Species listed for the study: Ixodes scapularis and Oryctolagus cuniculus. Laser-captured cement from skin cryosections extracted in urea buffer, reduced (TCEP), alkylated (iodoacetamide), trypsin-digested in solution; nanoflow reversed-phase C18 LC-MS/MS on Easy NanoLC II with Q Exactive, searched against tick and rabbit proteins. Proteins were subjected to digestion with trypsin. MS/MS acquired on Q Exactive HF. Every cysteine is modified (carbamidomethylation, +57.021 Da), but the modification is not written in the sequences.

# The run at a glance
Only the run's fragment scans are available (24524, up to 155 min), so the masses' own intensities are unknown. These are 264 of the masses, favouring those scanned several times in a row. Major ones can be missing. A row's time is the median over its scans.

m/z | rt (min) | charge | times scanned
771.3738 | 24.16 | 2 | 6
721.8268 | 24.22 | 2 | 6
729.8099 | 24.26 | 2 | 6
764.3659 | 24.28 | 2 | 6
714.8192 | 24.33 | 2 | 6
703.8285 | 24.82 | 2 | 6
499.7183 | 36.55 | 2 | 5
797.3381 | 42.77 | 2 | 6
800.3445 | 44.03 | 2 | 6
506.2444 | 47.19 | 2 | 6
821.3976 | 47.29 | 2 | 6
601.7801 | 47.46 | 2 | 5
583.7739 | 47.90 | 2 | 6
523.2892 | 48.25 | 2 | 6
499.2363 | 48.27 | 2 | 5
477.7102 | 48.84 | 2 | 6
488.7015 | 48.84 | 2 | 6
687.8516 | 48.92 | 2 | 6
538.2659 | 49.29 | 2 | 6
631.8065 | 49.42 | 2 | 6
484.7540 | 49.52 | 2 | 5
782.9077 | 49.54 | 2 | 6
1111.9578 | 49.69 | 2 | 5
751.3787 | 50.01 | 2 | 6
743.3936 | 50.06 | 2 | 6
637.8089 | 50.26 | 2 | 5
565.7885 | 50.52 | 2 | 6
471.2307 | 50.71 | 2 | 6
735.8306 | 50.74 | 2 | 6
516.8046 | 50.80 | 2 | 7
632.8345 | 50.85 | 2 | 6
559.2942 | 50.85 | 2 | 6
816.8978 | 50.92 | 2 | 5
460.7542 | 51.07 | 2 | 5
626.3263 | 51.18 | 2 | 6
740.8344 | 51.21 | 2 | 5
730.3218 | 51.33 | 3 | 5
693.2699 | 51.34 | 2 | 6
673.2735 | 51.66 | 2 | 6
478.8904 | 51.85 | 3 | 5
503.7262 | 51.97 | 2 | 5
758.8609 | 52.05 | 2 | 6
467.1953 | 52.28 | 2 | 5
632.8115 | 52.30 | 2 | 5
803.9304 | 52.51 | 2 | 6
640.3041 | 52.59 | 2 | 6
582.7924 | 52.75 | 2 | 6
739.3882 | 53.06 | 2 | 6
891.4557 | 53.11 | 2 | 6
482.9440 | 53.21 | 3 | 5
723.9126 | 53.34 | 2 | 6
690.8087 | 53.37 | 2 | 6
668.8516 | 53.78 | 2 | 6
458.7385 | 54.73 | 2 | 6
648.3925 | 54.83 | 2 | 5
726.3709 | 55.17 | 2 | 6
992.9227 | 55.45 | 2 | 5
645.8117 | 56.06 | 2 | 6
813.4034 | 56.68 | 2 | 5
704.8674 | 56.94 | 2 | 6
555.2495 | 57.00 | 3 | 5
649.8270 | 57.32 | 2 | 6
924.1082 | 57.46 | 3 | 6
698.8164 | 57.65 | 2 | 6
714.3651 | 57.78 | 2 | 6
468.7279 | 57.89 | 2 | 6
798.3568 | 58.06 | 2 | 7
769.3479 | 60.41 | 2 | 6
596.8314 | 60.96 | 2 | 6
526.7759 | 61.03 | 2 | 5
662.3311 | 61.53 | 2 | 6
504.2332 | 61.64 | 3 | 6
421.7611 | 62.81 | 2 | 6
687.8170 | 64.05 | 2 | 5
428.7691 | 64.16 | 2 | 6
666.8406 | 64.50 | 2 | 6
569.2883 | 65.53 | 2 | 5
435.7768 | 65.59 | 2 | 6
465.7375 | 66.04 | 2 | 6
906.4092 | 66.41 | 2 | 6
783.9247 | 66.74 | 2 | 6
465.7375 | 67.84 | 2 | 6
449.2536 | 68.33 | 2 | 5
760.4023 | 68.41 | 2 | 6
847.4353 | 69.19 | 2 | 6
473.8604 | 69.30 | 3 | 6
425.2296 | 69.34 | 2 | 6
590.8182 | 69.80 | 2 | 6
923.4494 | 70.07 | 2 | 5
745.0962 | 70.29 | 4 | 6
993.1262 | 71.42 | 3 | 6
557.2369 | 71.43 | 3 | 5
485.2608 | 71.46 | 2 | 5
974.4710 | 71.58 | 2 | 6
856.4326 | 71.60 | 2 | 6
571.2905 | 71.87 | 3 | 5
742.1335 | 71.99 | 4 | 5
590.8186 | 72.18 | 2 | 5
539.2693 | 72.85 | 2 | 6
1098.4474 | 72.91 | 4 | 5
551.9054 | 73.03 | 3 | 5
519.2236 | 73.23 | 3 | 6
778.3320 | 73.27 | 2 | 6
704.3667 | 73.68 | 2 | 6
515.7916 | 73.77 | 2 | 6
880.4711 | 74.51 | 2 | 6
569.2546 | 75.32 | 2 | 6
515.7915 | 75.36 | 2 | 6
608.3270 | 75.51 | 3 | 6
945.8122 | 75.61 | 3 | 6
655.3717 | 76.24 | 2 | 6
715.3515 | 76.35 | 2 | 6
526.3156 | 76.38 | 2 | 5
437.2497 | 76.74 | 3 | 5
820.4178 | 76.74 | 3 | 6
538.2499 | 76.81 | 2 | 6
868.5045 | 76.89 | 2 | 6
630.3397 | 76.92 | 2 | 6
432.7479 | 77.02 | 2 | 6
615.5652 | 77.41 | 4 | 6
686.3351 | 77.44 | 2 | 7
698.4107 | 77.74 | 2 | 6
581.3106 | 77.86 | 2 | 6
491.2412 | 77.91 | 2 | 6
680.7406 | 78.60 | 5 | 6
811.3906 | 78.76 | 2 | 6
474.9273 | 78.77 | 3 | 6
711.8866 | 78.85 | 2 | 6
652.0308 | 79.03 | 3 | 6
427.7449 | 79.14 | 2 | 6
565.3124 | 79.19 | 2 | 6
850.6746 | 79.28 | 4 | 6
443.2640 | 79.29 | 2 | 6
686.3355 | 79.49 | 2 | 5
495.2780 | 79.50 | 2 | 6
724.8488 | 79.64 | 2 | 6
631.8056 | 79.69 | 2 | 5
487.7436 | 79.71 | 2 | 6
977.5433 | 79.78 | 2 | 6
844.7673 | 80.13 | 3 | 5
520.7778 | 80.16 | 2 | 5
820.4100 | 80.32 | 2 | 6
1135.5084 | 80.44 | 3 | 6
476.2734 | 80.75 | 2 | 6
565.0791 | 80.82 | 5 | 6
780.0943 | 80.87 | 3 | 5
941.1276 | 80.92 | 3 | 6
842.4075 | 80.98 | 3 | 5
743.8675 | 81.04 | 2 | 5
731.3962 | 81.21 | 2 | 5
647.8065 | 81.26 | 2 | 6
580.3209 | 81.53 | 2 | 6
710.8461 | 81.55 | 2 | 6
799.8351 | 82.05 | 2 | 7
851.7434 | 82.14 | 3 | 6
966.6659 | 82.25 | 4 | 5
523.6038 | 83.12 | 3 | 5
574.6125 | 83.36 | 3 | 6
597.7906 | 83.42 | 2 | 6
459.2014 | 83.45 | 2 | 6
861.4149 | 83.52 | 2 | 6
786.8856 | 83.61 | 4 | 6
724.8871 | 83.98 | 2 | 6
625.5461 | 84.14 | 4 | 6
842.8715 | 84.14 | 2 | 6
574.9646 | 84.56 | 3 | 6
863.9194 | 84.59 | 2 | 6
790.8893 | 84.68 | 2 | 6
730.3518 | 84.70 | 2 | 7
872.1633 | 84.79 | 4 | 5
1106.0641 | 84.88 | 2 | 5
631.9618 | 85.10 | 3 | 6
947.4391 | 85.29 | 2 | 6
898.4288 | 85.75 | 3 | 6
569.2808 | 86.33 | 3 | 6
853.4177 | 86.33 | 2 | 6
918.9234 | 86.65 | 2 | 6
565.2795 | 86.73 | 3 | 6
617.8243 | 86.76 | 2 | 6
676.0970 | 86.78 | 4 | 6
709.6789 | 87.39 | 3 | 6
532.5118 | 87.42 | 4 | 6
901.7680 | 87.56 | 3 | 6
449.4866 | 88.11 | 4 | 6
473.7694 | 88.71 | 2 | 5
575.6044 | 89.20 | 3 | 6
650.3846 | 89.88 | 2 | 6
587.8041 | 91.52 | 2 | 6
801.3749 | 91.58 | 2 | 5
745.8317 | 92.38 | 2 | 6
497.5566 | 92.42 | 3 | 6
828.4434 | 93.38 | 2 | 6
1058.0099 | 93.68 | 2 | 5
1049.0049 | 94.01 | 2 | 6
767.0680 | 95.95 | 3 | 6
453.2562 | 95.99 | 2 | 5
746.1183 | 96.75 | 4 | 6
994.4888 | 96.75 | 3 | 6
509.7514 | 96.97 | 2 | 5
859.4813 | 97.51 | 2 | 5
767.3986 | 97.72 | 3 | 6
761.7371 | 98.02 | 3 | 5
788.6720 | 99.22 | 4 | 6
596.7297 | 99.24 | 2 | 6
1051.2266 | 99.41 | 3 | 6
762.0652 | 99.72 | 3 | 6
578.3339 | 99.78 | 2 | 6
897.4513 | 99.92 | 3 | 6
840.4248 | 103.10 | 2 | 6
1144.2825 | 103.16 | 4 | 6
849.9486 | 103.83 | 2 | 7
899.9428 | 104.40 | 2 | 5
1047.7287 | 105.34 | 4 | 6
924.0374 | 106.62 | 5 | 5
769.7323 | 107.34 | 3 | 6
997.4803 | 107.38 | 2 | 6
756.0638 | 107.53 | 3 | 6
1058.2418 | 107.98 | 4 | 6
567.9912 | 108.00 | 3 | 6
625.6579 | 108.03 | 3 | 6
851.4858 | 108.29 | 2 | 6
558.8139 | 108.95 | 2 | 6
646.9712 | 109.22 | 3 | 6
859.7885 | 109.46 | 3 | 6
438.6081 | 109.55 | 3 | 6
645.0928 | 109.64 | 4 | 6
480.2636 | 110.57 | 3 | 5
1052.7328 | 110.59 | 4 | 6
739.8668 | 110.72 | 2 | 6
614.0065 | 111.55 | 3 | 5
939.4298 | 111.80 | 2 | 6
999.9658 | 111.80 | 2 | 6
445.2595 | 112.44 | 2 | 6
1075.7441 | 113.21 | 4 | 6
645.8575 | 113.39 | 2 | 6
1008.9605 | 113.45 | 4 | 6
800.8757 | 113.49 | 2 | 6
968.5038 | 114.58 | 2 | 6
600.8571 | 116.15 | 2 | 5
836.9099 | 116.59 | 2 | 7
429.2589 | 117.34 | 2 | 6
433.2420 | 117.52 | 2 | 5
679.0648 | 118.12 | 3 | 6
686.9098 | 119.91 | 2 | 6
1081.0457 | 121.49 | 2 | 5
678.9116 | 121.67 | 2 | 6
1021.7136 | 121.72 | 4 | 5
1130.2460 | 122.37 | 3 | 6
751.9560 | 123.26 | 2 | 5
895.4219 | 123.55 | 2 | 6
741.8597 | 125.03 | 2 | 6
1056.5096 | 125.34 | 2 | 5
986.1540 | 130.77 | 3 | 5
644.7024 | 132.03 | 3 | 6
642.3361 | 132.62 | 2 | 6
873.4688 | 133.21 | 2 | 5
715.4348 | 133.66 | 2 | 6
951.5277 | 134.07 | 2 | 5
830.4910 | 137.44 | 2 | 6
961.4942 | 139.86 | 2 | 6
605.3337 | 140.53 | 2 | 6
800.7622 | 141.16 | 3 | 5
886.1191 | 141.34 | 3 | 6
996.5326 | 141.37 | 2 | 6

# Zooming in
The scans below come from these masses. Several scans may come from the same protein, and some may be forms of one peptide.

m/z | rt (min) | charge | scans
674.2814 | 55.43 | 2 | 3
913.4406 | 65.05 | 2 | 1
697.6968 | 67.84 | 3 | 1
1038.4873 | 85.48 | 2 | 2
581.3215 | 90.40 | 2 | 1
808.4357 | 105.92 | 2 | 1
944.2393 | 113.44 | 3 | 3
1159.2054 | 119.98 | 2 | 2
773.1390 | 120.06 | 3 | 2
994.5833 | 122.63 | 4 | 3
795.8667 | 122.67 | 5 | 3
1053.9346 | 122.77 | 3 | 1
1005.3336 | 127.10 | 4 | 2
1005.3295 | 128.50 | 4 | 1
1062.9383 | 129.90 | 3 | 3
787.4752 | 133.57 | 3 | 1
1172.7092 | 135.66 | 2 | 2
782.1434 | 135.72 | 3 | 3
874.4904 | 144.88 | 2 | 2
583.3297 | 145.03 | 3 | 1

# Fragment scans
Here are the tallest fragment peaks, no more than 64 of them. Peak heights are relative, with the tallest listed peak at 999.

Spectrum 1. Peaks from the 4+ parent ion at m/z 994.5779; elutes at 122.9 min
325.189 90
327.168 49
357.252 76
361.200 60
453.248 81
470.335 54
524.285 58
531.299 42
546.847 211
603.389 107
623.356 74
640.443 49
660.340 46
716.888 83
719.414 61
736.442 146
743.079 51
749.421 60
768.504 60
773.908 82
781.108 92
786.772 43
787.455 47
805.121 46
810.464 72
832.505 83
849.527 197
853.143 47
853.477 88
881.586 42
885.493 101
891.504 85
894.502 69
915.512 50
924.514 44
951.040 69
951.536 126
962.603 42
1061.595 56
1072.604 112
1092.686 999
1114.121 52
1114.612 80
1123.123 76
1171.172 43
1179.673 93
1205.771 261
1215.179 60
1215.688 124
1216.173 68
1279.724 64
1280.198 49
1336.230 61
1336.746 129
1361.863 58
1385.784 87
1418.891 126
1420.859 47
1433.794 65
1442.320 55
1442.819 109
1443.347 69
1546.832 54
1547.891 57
Proposed sequence: HLQLAIRNDEELNKLLSGVTIAQGGVLPNIQAVLLPK, very high
Annotation: 357.252 [y3]; 470.335 [y4]; 640.443 [y6]; 768.504 [y7]; 881.586 [y8]; 1092.686 [y10]; 546.847 [y10++]; 1205.771 [y11]; 603.389 [y11++]; 1361.863 [y13]; 1418.891 [y14]; 1061.595 [b9]; 531.299 [b9++]; 660.340 [b11++]; 716.888 [b12++]; 773.908 [b13++]; 894.502 [b15++]; 951.040 [b16++]; 1072.604 [b19++]; 1123.123 [b20++]; 1179.673 [b21++]; 786.772 [b21+++]; 1215.179 [b22++]; 810.464 [b22+++]; 853.143 [b23+++]; 1336.230 [b25++]; 1385.784 [b26++]; 1442.320 [b27++]; 361.200 [b3-H2O]; 885.493 [b15-H2O++]; 1114.121 [b20-H2O++]; 1114.612 [b20-NH3++]; 1433.794 [b27-NH3++]; 325.189 [int LPN]; 453.248 [int PNIQ]; 524.285 [int PNIQA]; 623.356 [int PNIQAV]; 853.477 [b23+++ iso1]; 951.536 [b16++ iso1]; 1215.688 [b22++ iso1]; 1442.819 [b27++ iso1]

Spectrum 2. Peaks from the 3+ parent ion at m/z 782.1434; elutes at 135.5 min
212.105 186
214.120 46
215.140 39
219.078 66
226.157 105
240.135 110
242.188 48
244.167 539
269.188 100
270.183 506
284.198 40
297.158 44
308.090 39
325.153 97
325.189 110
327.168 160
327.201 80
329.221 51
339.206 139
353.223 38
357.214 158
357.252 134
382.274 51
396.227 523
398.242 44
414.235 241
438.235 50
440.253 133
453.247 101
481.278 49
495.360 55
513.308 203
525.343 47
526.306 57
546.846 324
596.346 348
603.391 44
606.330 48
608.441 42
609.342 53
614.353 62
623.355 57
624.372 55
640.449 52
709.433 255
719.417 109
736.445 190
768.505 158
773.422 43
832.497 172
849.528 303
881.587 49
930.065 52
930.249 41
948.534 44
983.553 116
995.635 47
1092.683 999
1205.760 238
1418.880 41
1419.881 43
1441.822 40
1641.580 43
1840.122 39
Compared with scan 1, this peptide measures about 1630.87 Da lighter. The peaks in common include that scan's y6, y7, y8, y10, y10++, y11, y11++ and y14.
Proposed sequence: [Carbamyl]-LLSGVTIAQGGVLPNIQAVLLPK, high
Annotation: 244.167 [y2]; 357.252 [y3]; 640.449 [y6]; 768.505 [y7]; 881.587 [y8]; 995.635 [y9]; 1092.683 [y10]; 546.846 [y10++]; 1205.760 [y11]; 603.391 [y11++]; 1418.880 [y14]; 270.183 [b2]; 357.214 [b3]; 414.235 [b4]; 513.308 [b5]; 614.353 [b6]; 983.553 [b10]; 226.157 [y2-H2O]; 339.206 [b3-H2O]; 396.227 [b4-H2O]; 596.346 [b6-H2O]; 709.433 [b7-H2O]; 242.188 [a2]; 329.221 [a3]; 212.105 [int PN]; 214.120 [int GGV]; 215.140 [int TI]; 284.198 [int AVL]; 325.189 [int LPN]; 453.247 [int PNIQ]; 623.355 [int PNIQAV]; 1419.881 [y14 iso1]

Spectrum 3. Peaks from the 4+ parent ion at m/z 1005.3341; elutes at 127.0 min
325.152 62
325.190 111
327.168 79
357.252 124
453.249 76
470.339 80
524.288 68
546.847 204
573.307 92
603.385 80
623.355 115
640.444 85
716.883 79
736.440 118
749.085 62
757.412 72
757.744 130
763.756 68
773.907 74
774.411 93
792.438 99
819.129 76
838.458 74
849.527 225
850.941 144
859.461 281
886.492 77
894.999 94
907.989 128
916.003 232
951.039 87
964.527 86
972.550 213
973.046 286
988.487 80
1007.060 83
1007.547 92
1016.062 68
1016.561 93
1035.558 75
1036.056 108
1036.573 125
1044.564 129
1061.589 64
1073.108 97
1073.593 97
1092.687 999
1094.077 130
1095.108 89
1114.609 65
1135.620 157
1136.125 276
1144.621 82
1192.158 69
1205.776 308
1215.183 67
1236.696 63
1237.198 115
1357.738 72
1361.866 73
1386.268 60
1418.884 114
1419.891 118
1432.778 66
Against scan 1, this peptide measures about 43.02 Da heavier. Recurring here: scan 1's y4, y6, y10, y10++, y11, y11++, y13 and y14. Shifted by that mass, divided by the ion's charge: that scan's b15++ to 916.003, b16++ to 972.550, b20++ to 1144.621, b22++ to 1236.696, b25++ to 1357.738.
Proposed sequence: HLQLAIRNDEELNK[Carbamyl]LLSGVTIAQGGVLPNIQAVLLPK, high
Annotation: 357.252 [y3]; 470.339 [y4]; 640.444 [y6]; 1092.687 [y10]; 546.847 [y10++]; 1205.776 [y11]; 603.385 [y11++]; 1361.866 [y13]; 1418.884 [y14]; 1061.589 [b9]; 1432.778 [b12]; 716.883 [b12++]; 773.907 [b13++]; 859.461 [b14++]; 573.307 [b14+++]; 916.003 [b15++]; 972.550 [b16++]; 1016.062 [b17++]; 1044.564 [b18++]; 1144.621 [b20++]; 1236.696 [b22++]; 886.492 [b24+++]; 1357.738 [b25++]; 850.941 [b14-NH3++]; 1007.060 [b17-H2O++]; 1007.547 [b17-NH3++]; 1035.558 [b18-H2O++]; 1036.056 [b18-NH3++]; 1135.620 [b20-H2O++]; 1136.125 [b20-NH3++]; 1192.158 [b21-H2O++]; 325.190 [int LPN]; 453.249 [int PNIQ]; 524.288 [int PNIQA]; 623.355 [int PNIQAV]; 774.411 [b13++ iso1]; 973.046 [b16++ iso1]; 1016.561 [b17++ iso1]; 1237.198 [b22++ iso1]; 1419.891 [y14 iso1]

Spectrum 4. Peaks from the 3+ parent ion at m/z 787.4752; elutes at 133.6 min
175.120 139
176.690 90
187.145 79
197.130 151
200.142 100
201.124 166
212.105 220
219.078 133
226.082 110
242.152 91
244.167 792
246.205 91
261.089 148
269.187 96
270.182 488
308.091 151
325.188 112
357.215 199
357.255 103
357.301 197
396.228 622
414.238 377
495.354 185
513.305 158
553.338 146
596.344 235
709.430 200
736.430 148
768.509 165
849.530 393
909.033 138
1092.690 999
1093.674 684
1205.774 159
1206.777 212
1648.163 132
Proposed sequence: [Carbamyl]-LLSGVTISQGGVLPNIQAVLLPK, low
Annotation: 244.167 [y2]; 357.255 [y3]; 768.509 [y7]; 1092.690 [y10]; 1205.774 [y11]; 270.182 [b2]; 357.215 [b3]; 414.238 [b4]; 513.305 [b5]; 1093.674 [y22-H2O++]; 396.228 [b4-H2O]; 596.344 [b6-H2O]; 709.430 [b7-H2O]; 201.124 [int LS]; 212.105 [int PN]; 242.152 [int IQ]; 325.188 [int LPN]; 1206.777 [y11 iso1]

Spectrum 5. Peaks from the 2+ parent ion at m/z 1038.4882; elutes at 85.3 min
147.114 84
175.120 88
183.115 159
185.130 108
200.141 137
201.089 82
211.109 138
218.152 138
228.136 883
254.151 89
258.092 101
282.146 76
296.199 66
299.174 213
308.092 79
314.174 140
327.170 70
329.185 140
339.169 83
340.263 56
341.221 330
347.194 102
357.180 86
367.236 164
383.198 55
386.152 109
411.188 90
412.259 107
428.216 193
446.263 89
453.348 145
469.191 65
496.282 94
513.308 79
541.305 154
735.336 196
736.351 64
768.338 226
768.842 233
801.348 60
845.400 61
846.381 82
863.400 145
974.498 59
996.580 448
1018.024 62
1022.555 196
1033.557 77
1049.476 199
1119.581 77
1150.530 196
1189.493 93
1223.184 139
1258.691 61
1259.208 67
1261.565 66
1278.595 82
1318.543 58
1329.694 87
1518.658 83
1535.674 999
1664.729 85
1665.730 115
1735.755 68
Proposed sequence: LNLAEPCQTWQCEVEAK, very high
Annotation: 147.114 [y1]; 218.152 [y2]; 347.194 [y3]; 446.263 [y4]; 735.336 [y6]; 863.400 [y7]; 1049.476 [y8]; 1150.530 [y9]; 1278.595 [y10]; 1535.674 [y12]; 768.338 [y12++]; 1664.729 [y13]; 1735.755 [y14]; 228.136 [b2]; 341.221 [b3]; 412.259 [b4]; 541.305 [b5]; 329.185 [y3-H2O]; 846.381 [y7-NH3]; 1261.565 [y10-NH3]; 1518.658 [y12-NH3]; 211.109 [b2-NH3]; 200.141 [a2]; 513.308 [a5]; 185.130 [int LA]; 201.089 [int AE]; 258.092 [int PC]; 299.174 [int NLA]; 314.174 [int LAE]; 386.152 [int PCQ]; 428.216 [int NLAE]; 768.842 [y12++ iso1]; 1665.730 [y13 iso1]

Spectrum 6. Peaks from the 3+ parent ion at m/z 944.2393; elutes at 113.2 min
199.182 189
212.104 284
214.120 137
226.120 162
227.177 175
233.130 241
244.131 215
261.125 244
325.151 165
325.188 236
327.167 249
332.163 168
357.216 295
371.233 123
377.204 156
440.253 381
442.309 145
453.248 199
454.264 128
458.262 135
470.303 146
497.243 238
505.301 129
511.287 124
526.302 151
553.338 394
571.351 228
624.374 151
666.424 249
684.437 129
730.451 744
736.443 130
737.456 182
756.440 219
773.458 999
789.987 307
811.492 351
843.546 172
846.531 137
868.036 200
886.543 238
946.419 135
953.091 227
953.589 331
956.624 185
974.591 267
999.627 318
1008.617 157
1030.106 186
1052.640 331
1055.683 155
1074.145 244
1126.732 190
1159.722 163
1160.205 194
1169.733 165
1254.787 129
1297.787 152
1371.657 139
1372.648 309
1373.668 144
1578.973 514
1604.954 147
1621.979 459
Proposed sequence: LLSGVTIAQGGVLPNIQAVLLPK[Carbamyl]KTEK, moderate
Annotation: 377.204 [y3]; 505.301 [y4]; 773.458 [y6]; 886.543 [y7]; 999.627 [y8]; 1169.733 [y10]; 1297.787 [y11]; 1621.979 [y14]; 811.492 [y14++]; 868.036 [y15++]; 974.591 [y18++]; 1074.145 [y20++]; 227.177 [b2]; 371.233 [b4]; 470.303 [b5]; 571.351 [b6]; 684.437 [b7]; 756.440 [y6-NH3]; 1604.954 [y14-NH3]; 1030.106 [y19-NH3++]; 553.338 [b6-H2O]; 666.424 [b7-H2O]; 737.456 [b8-H2O]; 199.182 [a2]; 442.309 [a5]; 212.104 [int PN]; 214.120 [int GGV]; 226.120 [int SGV-H2O]; 244.131 [int SGV]; 325.188 [int LPN]; 357.216 [int LSGV]; 453.248 [int PNIQ]

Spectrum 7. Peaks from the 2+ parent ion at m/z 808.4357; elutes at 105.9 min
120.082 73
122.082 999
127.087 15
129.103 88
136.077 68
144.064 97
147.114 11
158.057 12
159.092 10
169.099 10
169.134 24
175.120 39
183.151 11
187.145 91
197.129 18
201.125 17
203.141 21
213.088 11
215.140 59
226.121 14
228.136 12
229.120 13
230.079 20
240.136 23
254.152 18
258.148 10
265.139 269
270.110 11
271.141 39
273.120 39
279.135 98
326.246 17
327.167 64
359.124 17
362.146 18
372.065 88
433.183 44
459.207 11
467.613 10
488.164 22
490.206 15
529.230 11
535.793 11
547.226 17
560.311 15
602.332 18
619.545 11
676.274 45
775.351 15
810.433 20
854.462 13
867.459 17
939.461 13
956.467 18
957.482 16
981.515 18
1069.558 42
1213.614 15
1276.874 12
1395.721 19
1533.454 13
Proposed sequence: NDEELNKLLSGVTIA, high
Annotation: 203.141 [y2]; 230.079 [b2]; 359.124 [b3]; 488.164 [b4]; 956.467 [b8]; 1069.558 [b9]; 1213.614 [b11]; 1395.721 [b13-H2O]

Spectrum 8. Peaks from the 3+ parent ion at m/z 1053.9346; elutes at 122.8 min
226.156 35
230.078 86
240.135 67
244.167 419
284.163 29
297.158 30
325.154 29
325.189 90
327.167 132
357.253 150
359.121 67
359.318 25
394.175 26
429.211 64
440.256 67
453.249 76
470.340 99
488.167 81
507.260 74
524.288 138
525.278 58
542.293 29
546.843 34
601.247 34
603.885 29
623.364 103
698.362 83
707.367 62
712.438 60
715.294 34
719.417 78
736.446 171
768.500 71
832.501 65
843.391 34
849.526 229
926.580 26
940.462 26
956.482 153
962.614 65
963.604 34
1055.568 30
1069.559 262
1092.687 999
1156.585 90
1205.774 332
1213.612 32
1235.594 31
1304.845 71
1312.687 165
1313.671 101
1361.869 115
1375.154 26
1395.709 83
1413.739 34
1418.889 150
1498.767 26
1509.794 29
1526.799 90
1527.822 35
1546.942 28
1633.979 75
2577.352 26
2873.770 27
Proposed sequence: NDEELNKLLSGVTISQGGVLPNIQAVLLPK, very high
Annotation: 244.167 [y2]; 357.253 [y3]; 470.340 [y4]; 768.500 [y7]; 1092.687 [y10]; 546.843 [y10++]; 1205.774 [y11]; 1304.845 [y12]; 1361.869 [y13]; 1418.889 [y14]; 1546.942 [y15]; 1633.979 [y16]; 230.078 [b2]; 359.121 [b3]; 488.167 [b4]; 601.247 [b5]; 715.294 [b6]; 843.391 [b7]; 956.482 [b8]; 1069.559 [b9]; 1156.585 [b10]; 1213.612 [b11]; 1312.687 [b12]; 1413.739 [b13]; 707.367 [b13++]; 1526.799 [b14]; 226.156 [y2-H2O]; 1395.709 [b13-H2O]; 698.362 [b13-H2O++]; 1509.794 [b14-NH3]; 325.189 [int LPN]; 453.249 [int PNIQ]; 524.288 [int PNIQA]

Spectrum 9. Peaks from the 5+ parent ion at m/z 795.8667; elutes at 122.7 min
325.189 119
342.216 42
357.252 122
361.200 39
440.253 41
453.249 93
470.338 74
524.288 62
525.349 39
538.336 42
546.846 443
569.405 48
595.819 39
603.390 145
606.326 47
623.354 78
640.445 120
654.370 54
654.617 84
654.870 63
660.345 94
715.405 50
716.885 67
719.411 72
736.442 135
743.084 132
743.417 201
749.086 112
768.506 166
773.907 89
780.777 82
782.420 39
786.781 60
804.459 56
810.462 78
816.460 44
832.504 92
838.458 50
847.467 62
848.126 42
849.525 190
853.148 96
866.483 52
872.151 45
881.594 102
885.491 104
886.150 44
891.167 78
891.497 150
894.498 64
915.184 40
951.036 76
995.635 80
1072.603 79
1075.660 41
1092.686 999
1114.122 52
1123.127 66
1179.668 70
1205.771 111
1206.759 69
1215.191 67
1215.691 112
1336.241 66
The same neutral mass as scan 1, in a different charge state and at about the same time. Shared peaks include that scan's y4, y6, y7, y8, y10, y10++, y11 and y11++.
Proposed sequence: HLQLAIRNDEELNKLLSGVTIAQGGVLPNIQAVLLPK, very high
Annotation: 357.252 [y3]; 470.338 [y4]; 569.405 [y5]; 640.445 [y6]; 768.506 [y7]; 881.594 [y8]; 995.635 [y9]; 1092.686 [y10]; 546.846 [y10++]; 1205.771 [y11]; 603.390 [y11++]; 595.819 [b10++]; 660.345 [b11++]; 716.885 [b12++]; 773.907 [b13++]; 894.498 [b15++]; 951.036 [b16++]; 1072.603 [b19++]; 715.405 [b19+++]; 1123.127 [b20++]; 749.086 [b20+++]; 1179.668 [b21++]; 786.781 [b21+++]; 1215.191 [b22++]; 810.462 [b22+++]; 853.148 [b23+++]; 872.151 [b24+++]; 1336.241 [b25++]; 891.167 [b25+++]; 1075.660 [y10-NH3]; 538.336 [y10-NH3++]; 361.200 [b3-H2O]; 885.491 [b15-H2O++]; 1114.122 [b20-H2O++]; 325.189 [int LPN]; 453.249 [int PNIQ]; 524.288 [int PNIQA]; 623.354 [int PNIQAV]; 891.497 [b25+++ iso1]; 1215.691 [b22++ iso1]

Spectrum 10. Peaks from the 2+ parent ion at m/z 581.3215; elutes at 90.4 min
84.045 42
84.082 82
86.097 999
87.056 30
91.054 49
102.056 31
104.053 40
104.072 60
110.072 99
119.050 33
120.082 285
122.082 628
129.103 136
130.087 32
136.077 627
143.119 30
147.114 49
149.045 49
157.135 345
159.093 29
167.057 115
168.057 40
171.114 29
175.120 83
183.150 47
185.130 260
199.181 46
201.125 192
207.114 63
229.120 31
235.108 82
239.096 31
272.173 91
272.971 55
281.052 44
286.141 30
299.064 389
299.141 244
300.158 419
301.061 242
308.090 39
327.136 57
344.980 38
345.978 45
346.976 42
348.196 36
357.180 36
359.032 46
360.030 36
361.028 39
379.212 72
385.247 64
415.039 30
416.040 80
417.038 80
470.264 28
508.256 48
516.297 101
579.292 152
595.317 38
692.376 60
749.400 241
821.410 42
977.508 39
Proposed sequence: IADIGLAEFGR, very high
Annotation: 175.120 [y1]; 379.212 [y3]; 508.256 [y4]; 579.292 [y5]; 692.376 [y6]; 749.400 [y7]; 977.508 [y9]; 185.130 [b2]; 300.158 [b3]; 470.264 [b5]; 157.135 [a2]; 286.141 [int DIG]; 357.180 [int ADIG]; 84.045 [imm(E-H2O)]; 86.097 [imm(L/I)]; 102.056 [imm(E)]; 120.082 [imm(F)]

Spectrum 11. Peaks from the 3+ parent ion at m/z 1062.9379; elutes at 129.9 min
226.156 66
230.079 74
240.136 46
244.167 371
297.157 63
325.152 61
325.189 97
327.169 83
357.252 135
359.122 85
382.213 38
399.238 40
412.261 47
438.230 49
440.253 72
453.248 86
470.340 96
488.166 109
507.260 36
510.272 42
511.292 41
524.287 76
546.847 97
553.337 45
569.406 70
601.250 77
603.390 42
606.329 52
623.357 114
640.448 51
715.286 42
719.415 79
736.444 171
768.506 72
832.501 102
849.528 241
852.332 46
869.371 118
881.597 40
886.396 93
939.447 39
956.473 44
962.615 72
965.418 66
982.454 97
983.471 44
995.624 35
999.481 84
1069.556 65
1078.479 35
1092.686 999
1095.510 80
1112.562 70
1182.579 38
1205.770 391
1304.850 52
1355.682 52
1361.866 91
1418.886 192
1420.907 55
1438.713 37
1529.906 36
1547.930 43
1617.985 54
Relative to scan 3, the neutral mass is about 831.52 Da lighter. Shared peaks include scan 3's y4, y6, y10, y10++, y11, y11++, y13 and y14. Moved by the same mass: scan 3's b9 to 230.079 (b2 here), b12 to 601.250 (b5 here).
Proposed sequence: NDEELNK[Carbamyl]LLSGVTIAQGGVLPNIQAVLLPK, high
Annotation: 244.167 [y2]; 357.252 [y3]; 470.340 [y4]; 569.406 [y5]; 640.448 [y6]; 768.506 [y7]; 881.597 [y8]; 995.624 [y9]; 1092.686 [y10]; 546.847 [y10++]; 1205.770 [y11]; 603.390 [y11++]; 1304.850 [y12]; 1361.866 [y13]; 1418.886 [y14]; 1617.985 [y16]; 230.079 [b2]; 359.122 [b3]; 488.166 [b4]; 601.250 [b5]; 886.396 [b7]; 999.481 [b8]; 1112.562 [b9]; 1355.682 [b12]; 226.156 [y2-H2O]; 1529.906 [y15-NH3]; 869.371 [b7-NH3]; 982.454 [b8-NH3]; 1182.579 [b10-NH3]; 1438.713 [b13-H2O]; 325.189 [int LPN]; 399.238 [int LNK[Carbamyl]]; 412.261 [int IQAV]; 453.248 [int PNIQ]; 524.287 [int PNIQA]; 623.357 [int PNIQAV]

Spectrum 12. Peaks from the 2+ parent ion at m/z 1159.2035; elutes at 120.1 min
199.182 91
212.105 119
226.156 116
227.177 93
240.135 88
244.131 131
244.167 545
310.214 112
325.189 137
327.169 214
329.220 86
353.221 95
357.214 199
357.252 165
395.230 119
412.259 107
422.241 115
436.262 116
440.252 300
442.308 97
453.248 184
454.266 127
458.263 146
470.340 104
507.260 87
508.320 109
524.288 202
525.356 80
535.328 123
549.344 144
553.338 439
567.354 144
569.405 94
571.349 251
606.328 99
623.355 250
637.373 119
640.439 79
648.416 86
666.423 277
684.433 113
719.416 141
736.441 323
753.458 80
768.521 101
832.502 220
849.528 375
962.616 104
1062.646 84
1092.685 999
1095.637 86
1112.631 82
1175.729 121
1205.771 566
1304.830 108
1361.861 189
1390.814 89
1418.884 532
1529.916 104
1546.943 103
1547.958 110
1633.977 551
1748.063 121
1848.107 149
Compared with scan 8, the neutral mass is about 842.39 Da lighter. Shared peaks include scan 8's y4, y10, y11, y12, y13, y14, y15 and y16. Shifted by that mass: scan 8's b9 to 227.177 (b2 here), b13 to 571.349 (b6 here).
Proposed sequence: LLSGVTISQGGVLPNIQAVLLPK, very high
Annotation: 244.167 [y2]; 357.252 [y3]; 470.340 [y4]; 569.405 [y5]; 640.439 [y6]; 1092.685 [y10]; 1205.771 [y11]; 1304.830 [y12]; 1361.861 [y13]; 1418.884 [y14]; 1546.943 [y15]; 1633.977 [y16]; 1848.107 [y18]; 227.177 [b2]; 571.349 [b6]; 684.433 [b7]; 1112.631 [b12]; 226.156 [y2-H2O]; 1529.916 [y15-NH3]; 353.221 [b4-H2O]; 553.338 [b6-H2O]; 666.423 [b7-H2O]; 753.458 [b8-H2O]; 199.182 [a2]; 212.105 [int PN]; 244.131 [int SGV]; 310.214 [int VLP]; 325.189 [int LPN]; 357.214 [int LSGV]; 412.259 [int IQAV]; 453.248 [int PNIQ]; 524.288 [int PNIQA]; 623.355 [int PNIQAV]; 1547.958 [y15 iso1]

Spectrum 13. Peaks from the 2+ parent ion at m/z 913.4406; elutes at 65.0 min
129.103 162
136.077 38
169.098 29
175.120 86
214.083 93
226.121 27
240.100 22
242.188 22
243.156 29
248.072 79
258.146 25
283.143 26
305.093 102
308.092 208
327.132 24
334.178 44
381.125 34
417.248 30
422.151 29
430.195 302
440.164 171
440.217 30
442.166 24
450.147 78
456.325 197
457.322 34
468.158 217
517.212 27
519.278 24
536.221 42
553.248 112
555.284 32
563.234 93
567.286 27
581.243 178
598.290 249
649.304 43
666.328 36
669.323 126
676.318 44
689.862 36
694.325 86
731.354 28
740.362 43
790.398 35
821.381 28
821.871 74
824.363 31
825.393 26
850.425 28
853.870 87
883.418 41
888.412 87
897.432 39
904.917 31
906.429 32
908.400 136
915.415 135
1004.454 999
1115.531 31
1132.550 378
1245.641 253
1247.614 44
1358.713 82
Proposed sequence: SCGYIIKPSNCELER, very high
Annotation: 175.120 [y1]; 417.248 [y3]; 1004.454 [y8]; 1132.550 [y9]; 1245.641 [y10]; 1358.713 [y11]; 248.072 [b2]; 305.093 [b3]; 468.158 [b4]; 581.243 [b5]; 694.325 [b6]; 1115.531 [y9-NH3]; 450.147 [b4-H2O]; 563.234 [b5-H2O]; 676.318 [b6-H2O]; 440.164 [a4]; 553.248 [a5]; 666.328 [a6]; 904.917 [precursor-NH3++]; 242.188 [int IK]; 334.178 [int GYI]; 381.125 [int CGY]; 517.212 [int NCEL]; 136.077 [imm(Y)]

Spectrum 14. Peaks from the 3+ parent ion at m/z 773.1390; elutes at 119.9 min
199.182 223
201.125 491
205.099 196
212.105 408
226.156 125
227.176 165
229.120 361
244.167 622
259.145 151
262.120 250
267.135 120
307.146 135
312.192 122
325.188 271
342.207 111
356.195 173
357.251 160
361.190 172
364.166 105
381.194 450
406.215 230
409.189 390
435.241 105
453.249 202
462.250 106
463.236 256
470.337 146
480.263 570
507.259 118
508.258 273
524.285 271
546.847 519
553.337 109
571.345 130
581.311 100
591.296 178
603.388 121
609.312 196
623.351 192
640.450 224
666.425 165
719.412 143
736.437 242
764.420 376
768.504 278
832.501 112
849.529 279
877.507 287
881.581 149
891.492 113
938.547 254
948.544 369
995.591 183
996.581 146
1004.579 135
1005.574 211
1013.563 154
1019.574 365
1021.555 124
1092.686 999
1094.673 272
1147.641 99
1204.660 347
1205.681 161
Same neutral mass as scan 12, at another charge and at about the same time. Recurring here: that scan's b2, b6, y2, y3, y4, y6 and y10.
Proposed sequence: LLSGVTISQGGVLPNIQAVLLPK, very high
Annotation: 244.167 [y2]; 357.251 [y3]; 470.337 [y4]; 640.450 [y6]; 768.504 [y7]; 881.581 [y8]; 1092.686 [y10]; 546.847 [y10++]; 603.388 [y11++]; 227.176 [b2]; 571.345 [b6]; 1013.563 [b11]; 226.156 [y2-H2O]; 553.337 [b6-H2O]; 666.425 [b7-H2O]; 938.547 [b10-H2O]; 199.182 [a2]; 325.188 [int LPN]; 356.195 [int NIQ]; 453.249 [int PNIQ]; 524.285 [int PNIQA]; 623.351 [int PNIQAV]

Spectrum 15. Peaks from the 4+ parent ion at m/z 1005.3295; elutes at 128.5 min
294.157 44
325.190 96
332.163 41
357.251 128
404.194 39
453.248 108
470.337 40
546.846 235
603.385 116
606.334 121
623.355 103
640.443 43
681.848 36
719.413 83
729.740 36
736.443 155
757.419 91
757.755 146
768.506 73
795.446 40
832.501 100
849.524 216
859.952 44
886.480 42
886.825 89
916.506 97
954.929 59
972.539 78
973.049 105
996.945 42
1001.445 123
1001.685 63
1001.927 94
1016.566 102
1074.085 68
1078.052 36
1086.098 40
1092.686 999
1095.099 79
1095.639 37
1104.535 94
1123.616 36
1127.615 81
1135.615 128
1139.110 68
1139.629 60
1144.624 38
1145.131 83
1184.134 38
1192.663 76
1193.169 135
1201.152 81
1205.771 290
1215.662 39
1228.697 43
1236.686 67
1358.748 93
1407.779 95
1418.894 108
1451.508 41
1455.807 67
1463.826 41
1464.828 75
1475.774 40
The same precursor as scan 3, but 2 min later. A modification may sit on another residue here, which would move the fragments between the two sites. The peaks in common include scan 3's y3, y4, y6, y10, y10++, y11, y11++ and y14.
Proposed sequence: [Carbamyl]-HLQLAIRNDEELNKLLSGVTIAQGGVLPNIQAVLLPK, moderate
Annotation: 357.251 [y3]; 470.337 [y4]; 640.443 [y6]; 768.506 [y7]; 1092.686 [y10]; 546.846 [y10++]; 1205.771 [y11]; 603.385 [y11++]; 1418.894 [y14]; 294.157 [b2]; 606.334 [b5]; 719.413 [b6]; 681.848 [b11++]; 1475.774 [b12]; 972.539 [b16++]; 729.740 [b19+++]; 1144.624 [b20++]; 1201.152 [b21++]; 1236.686 [b22++]; 886.480 [b24+++]; 1463.826 [b27++]; 1135.615 [b20-H2O++]; 1192.663 [b21-NH3++]; 325.190 [int LPN]; 453.248 [int PNIQ]; 623.355 [int PNIQAV]; 973.049 [b16++ iso1]; 1145.131 [b20++ iso1]; 1193.169 [b21-NH3++ iso1]

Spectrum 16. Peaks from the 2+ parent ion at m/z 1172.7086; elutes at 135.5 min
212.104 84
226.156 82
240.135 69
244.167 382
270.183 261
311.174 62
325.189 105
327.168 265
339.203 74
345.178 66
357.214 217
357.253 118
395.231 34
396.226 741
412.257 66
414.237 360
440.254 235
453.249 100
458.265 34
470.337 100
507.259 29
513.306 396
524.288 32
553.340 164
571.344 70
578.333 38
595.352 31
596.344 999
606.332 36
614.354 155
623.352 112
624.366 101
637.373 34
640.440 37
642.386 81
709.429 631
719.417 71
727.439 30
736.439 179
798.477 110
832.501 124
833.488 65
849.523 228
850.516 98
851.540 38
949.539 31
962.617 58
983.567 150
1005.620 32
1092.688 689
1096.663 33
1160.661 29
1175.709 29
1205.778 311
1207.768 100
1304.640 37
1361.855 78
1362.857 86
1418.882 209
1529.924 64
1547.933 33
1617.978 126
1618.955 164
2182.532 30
The same neutral mass as scan 2, in a different charge state and at about the same time. Shared peaks include that scan's b6, b10, y2, y3, y6, y10, y11 and y14.
Proposed sequence: [Carbamyl]-LLSGVTIAQGGVLPNIQAVLLPK, high
Annotation: 244.167 [y2]; 357.253 [y3]; 470.337 [y4]; 640.440 [y6]; 1092.688 [y10]; 1205.778 [y11]; 1361.855 [y13]; 1418.882 [y14]; 1617.978 [y16]; 270.183 [b2]; 357.214 [b3]; 414.237 [b4]; 513.306 [b5]; 614.354 [b6]; 727.439 [b7]; 798.477 [b8]; 983.567 [b10]; 226.156 [y2-H2O]; 1529.924 [y15-NH3]; 339.203 [b3-H2O]; 396.226 [b4-H2O]; 596.344 [b6-H2O]; 709.429 [b7-H2O]; 212.104 [int PN]; 325.189 [int LPN]; 345.178 [int SGVT]; 412.257 [int IQAV]; 453.249 [int PNIQ]; 524.288 [int PNIQA]; 623.352 [int PNIQAV]; 1362.857 [y13 iso1]

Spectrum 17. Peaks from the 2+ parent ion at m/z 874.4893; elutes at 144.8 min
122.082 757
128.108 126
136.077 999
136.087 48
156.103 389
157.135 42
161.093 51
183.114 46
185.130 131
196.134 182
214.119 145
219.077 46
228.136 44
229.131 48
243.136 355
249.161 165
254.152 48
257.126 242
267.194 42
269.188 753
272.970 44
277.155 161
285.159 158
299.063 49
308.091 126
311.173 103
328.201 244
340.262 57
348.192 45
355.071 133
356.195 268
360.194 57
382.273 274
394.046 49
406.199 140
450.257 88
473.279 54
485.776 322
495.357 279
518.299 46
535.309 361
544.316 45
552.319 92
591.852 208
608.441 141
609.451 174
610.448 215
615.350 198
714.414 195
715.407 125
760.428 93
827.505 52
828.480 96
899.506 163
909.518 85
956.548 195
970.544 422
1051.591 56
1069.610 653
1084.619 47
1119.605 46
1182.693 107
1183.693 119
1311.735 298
Proposed sequence: VGAGAPVYLAAVLEYLAA, very high
Annotation: 161.093 [y2]; 228.136 [b3]; 285.159 [b4]; 356.195 [b5]; 552.319 [b7]; 899.506 [b10]; 970.544 [b11]; 1069.610 [b12]; 1182.693 [b13]; 1311.735 [b14]; 760.428 [y7-H2O]; 1051.591 [b12-H2O]; 328.201 [a5]; 257.126 [int GAGA]; 348.192 [int YLA]; 360.194 [int PVY]; 406.199 [int LEY]; 473.279 [int PVYL]; 544.316 [int PVYLA]; 615.350 [int PVYLAA]; 136.077 [imm(Y)]; 1183.693 [b13 iso1]

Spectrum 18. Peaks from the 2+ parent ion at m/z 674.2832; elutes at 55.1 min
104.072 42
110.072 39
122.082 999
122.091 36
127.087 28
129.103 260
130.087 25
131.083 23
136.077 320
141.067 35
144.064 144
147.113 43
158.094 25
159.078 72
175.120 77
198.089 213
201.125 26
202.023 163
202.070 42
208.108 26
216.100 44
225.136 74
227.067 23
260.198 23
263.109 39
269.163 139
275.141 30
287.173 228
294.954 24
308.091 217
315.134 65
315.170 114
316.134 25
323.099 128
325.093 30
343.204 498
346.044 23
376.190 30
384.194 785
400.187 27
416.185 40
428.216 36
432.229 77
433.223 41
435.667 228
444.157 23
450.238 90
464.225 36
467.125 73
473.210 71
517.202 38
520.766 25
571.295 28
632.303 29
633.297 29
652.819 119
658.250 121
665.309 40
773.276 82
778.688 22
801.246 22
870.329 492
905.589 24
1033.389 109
Proposed sequence: GTGVYPDCCYR, very high
Annotation: 175.120 [y1]; 658.250 [y4]; 773.276 [y5]; 870.329 [y6]; 435.667 [y6++]; 1033.389 [y7]; 517.202 [y7++]; 159.078 [b2]; 216.100 [b3]; 315.170 [b4]; 158.094 [y1-NH3]; 141.067 [b2-H2O]; 198.089 [b3-H2O]; 131.083 [a2]; 287.173 [a4]; 136.077 [imm(Y)]

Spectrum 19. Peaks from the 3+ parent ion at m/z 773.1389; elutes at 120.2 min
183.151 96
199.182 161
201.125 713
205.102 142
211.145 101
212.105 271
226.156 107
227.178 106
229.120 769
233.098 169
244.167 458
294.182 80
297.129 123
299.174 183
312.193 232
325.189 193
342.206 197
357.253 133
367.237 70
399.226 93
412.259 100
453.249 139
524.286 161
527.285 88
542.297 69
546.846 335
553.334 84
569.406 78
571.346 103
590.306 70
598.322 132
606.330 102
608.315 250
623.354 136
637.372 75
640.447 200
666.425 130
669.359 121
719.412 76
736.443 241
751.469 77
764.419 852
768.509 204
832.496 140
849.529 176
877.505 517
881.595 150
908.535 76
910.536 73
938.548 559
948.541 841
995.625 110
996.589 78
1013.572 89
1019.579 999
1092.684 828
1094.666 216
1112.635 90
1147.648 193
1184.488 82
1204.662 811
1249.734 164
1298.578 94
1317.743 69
Same precursor as scan 14 and at about the same time. Shared peaks include that scan's b11, y2, y3, y6, y7, y8, y10 and y10++.
Proposed sequence: LLSGVTISQGGVLPNIQAVLLPK, very high
Annotation: 244.167 [y2]; 357.253 [y3]; 569.406 [y5]; 640.447 [y6]; 768.509 [y7]; 881.595 [y8]; 995.625 [y9]; 1092.684 [y10]; 546.846 [y10++]; 227.178 [b2]; 571.346 [b6]; 1013.572 [b11]; 1112.635 [b12]; 226.156 [y2-H2O]; 751.469 [y7-NH3]; 553.334 [b6-H2O]; 666.425 [b7-H2O]; 938.548 [b10-H2O]; 199.182 [a2]; 299.174 [int QAV]; 325.189 [int LPN]; 367.237 [int GVLP]; 412.259 [int IQAV]; 453.249 [int PNIQ]; 524.286 [int PNIQA]; 623.354 [int PNIQAV]

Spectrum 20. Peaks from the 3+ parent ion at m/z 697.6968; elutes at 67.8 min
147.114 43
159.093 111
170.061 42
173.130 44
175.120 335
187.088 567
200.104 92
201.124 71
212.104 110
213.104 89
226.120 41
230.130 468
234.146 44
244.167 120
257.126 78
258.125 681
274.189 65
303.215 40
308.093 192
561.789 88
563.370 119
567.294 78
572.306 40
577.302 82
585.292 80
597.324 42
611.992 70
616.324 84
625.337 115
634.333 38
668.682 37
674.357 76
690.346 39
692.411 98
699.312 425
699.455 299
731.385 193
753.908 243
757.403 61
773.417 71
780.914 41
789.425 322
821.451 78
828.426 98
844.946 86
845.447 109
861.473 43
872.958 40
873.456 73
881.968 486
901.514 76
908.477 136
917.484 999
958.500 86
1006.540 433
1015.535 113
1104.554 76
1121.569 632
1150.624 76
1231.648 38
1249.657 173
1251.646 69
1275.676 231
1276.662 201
Proposed sequence: unidentified

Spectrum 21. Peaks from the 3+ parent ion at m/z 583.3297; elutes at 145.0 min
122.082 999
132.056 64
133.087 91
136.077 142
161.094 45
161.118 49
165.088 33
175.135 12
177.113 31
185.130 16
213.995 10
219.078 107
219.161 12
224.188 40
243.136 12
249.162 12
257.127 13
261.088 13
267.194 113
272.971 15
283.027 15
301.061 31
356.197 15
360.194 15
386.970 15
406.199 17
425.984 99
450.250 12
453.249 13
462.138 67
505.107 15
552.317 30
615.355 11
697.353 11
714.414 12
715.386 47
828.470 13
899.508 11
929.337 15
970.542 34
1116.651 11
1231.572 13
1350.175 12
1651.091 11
The same neutral mass as scan 17, at another charge and at about the same time. The peaks in common include scan 17's b5, b7, b10, b11 and y2.
Proposed sequence: VGAGAPVYLAAVLEYLAA, high
Annotation: 161.094 [y2]; 356.197 [b5]; 453.249 [b6]; 552.317 [b7]; 715.386 [b8]; 828.470 [b9]; 899.508 [b10]; 970.542 [b11]; 136.077 [imm(Y)]

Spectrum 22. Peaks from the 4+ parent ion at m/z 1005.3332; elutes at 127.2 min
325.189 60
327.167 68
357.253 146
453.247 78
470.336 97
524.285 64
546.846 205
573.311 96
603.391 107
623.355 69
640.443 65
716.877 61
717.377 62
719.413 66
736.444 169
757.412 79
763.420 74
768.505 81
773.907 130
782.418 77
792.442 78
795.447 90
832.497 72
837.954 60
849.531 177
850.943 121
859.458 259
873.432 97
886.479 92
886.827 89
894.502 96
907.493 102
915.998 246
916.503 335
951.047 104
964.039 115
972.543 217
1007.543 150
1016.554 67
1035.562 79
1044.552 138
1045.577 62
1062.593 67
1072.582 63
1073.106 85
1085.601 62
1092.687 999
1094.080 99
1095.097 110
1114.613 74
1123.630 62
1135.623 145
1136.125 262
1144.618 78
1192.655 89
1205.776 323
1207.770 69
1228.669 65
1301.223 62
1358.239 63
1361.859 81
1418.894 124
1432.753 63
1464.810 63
Proposed sequence: HLQLAIRNDEELNK[Carbamyl]LLSGVTIAQGGVLPNIQAVLLPK, low
Annotation: 357.253 [y3]; 470.336 [y4]; 640.443 [y6]; 768.505 [y7]; 1092.687 [y10]; 546.846 [y10++]; 1205.776 [y11]; 603.391 [y11++]; 1361.859 [y13]; 1418.894 [y14]; 1432.753 [b12]; 716.877 [b12++]; 773.907 [b13++]; 859.458 [b14++]; 573.311 [b14+++]; 915.998 [b15++]; 972.543 [b16++]; 1044.552 [b18++]; 1144.618 [b20++]; 763.420 [b20+++]; 886.479 [b24+++]; 850.943 [b14-NH3++]; 907.493 [b15-NH3++]; 964.039 [b16-NH3++]; 1007.543 [b17-NH3++]; 1035.562 [b18-H2O++]; 1085.601 [b19-NH3++]; 1135.623 [b20-H2O++]; 1136.125 [b20-NH3++]; 1192.655 [b21-NH3++]; 325.189 [int LPN]; 453.247 [int PNIQ]; 524.285 [int PNIQA]; 623.355 [int PNIQAV]; 717.377 [b12++ iso1]; 916.503 [b15++ iso1]

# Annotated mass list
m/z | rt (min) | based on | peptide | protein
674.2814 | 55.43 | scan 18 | GTGVYPDCCYR | Putative 8.9 kDa protein (A0A4D5RMR8)
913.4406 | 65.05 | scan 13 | SCGYIIKPSNCELER | Putative 8.9 kDa protein (A0A4D5RMR8)
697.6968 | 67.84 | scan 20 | no label | -
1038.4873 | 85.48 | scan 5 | LNLAEPCQTWQCEVEAK | Putative 8.9 kDa protein (A0A4D5RMR8)
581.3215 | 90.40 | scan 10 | IADIGLAEFGR | Adenosylhomocysteinase (B7P4Y1)
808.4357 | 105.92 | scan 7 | NDEELNKLLSGVTIA | Histone H2A (A0A4D5RWU4)
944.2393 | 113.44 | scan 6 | LLSGVTIAQGGVLPNIQAVLLPK[Carbamyl]KTEK (uncertain) | Histone H2A (A0A4D5RWU4), if the peptide is right
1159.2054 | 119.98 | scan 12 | LLSGVTISQGGVLPNIQAVLLPK | a variant or close relative of Histone H2A (A0A4D5RWU4)
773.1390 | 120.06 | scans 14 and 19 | LLSGVTISQGGVLPNIQAVLLPK | a variant or close relative of Histone H2A (A0A4D5RWU4)
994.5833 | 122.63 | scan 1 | HLQLAIRNDEELNKLLSGVTIAQGGVLPNIQAVLLPK | Histone H2A (A0A4D5RWU4)
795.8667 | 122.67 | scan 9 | HLQLAIRNDEELNKLLSGVTIAQGGVLPNIQAVLLPK | Histone H2A (A0A4D5RWU4)
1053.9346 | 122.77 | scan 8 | NDEELNKLLSGVTISQGGVLPNIQAVLLPK | a variant or close relative of Histone H2A (A0A4D5RWU4)
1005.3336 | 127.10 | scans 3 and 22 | HLQLAIRNDEELNK[Carbamyl]LLSGVTIAQGGVLPNIQAVLLPK | Histone H2A (A0A4D5RWU4)
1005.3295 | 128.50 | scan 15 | [Carbamyl]-HLQLAIRNDEELNKLLSGVTIAQGGVLPNIQAVLLPK (uncertain) | Histone H2A (A0A4D5RWU4), if the peptide is right
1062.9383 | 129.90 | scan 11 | NDEELNK[Carbamyl]LLSGVTIAQGGVLPNIQAVLLPK | Histone H2A (A0A4D5RWU4)
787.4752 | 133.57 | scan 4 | [Carbamyl]-LLSGVTISQGGVLPNIQAVLLPK (only a guess) | a variant or close relative of Histone H2A (A0A4D5RWU4), if the peptide is right
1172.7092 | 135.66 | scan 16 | [Carbamyl]-LLSGVTIAQGGVLPNIQAVLLPK | Histone H2A (A0A4D5RWU4)
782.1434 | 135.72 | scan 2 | [Carbamyl]-LLSGVTIAQGGVLPNIQAVLLPK | Histone H2A (A0A4D5RWU4)
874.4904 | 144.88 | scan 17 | VGAGAPVYLAAVLEYLAA | Histone H2A (A0A4D5RWU4)
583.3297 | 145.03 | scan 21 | VGAGAPVYLAAVLEYLAA | Histone H2A (A0A4D5RWU4)

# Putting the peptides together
- Scans 1, 2, 3, 7, 8, 9, 11, 12, 14, 16, 17, 19 and 21: 7 peptides of Histone H2A (A0A4D5RWU4) or of its close relatives. Scans 4, 6, 15 and 22 may belong here too.
- Scans 5, 13 and 18: 3 peptides of Putative 8.9 kDa protein (A0A4D5RMR8). These scans cover residues 50-66 and 72-97 of its 101 residues.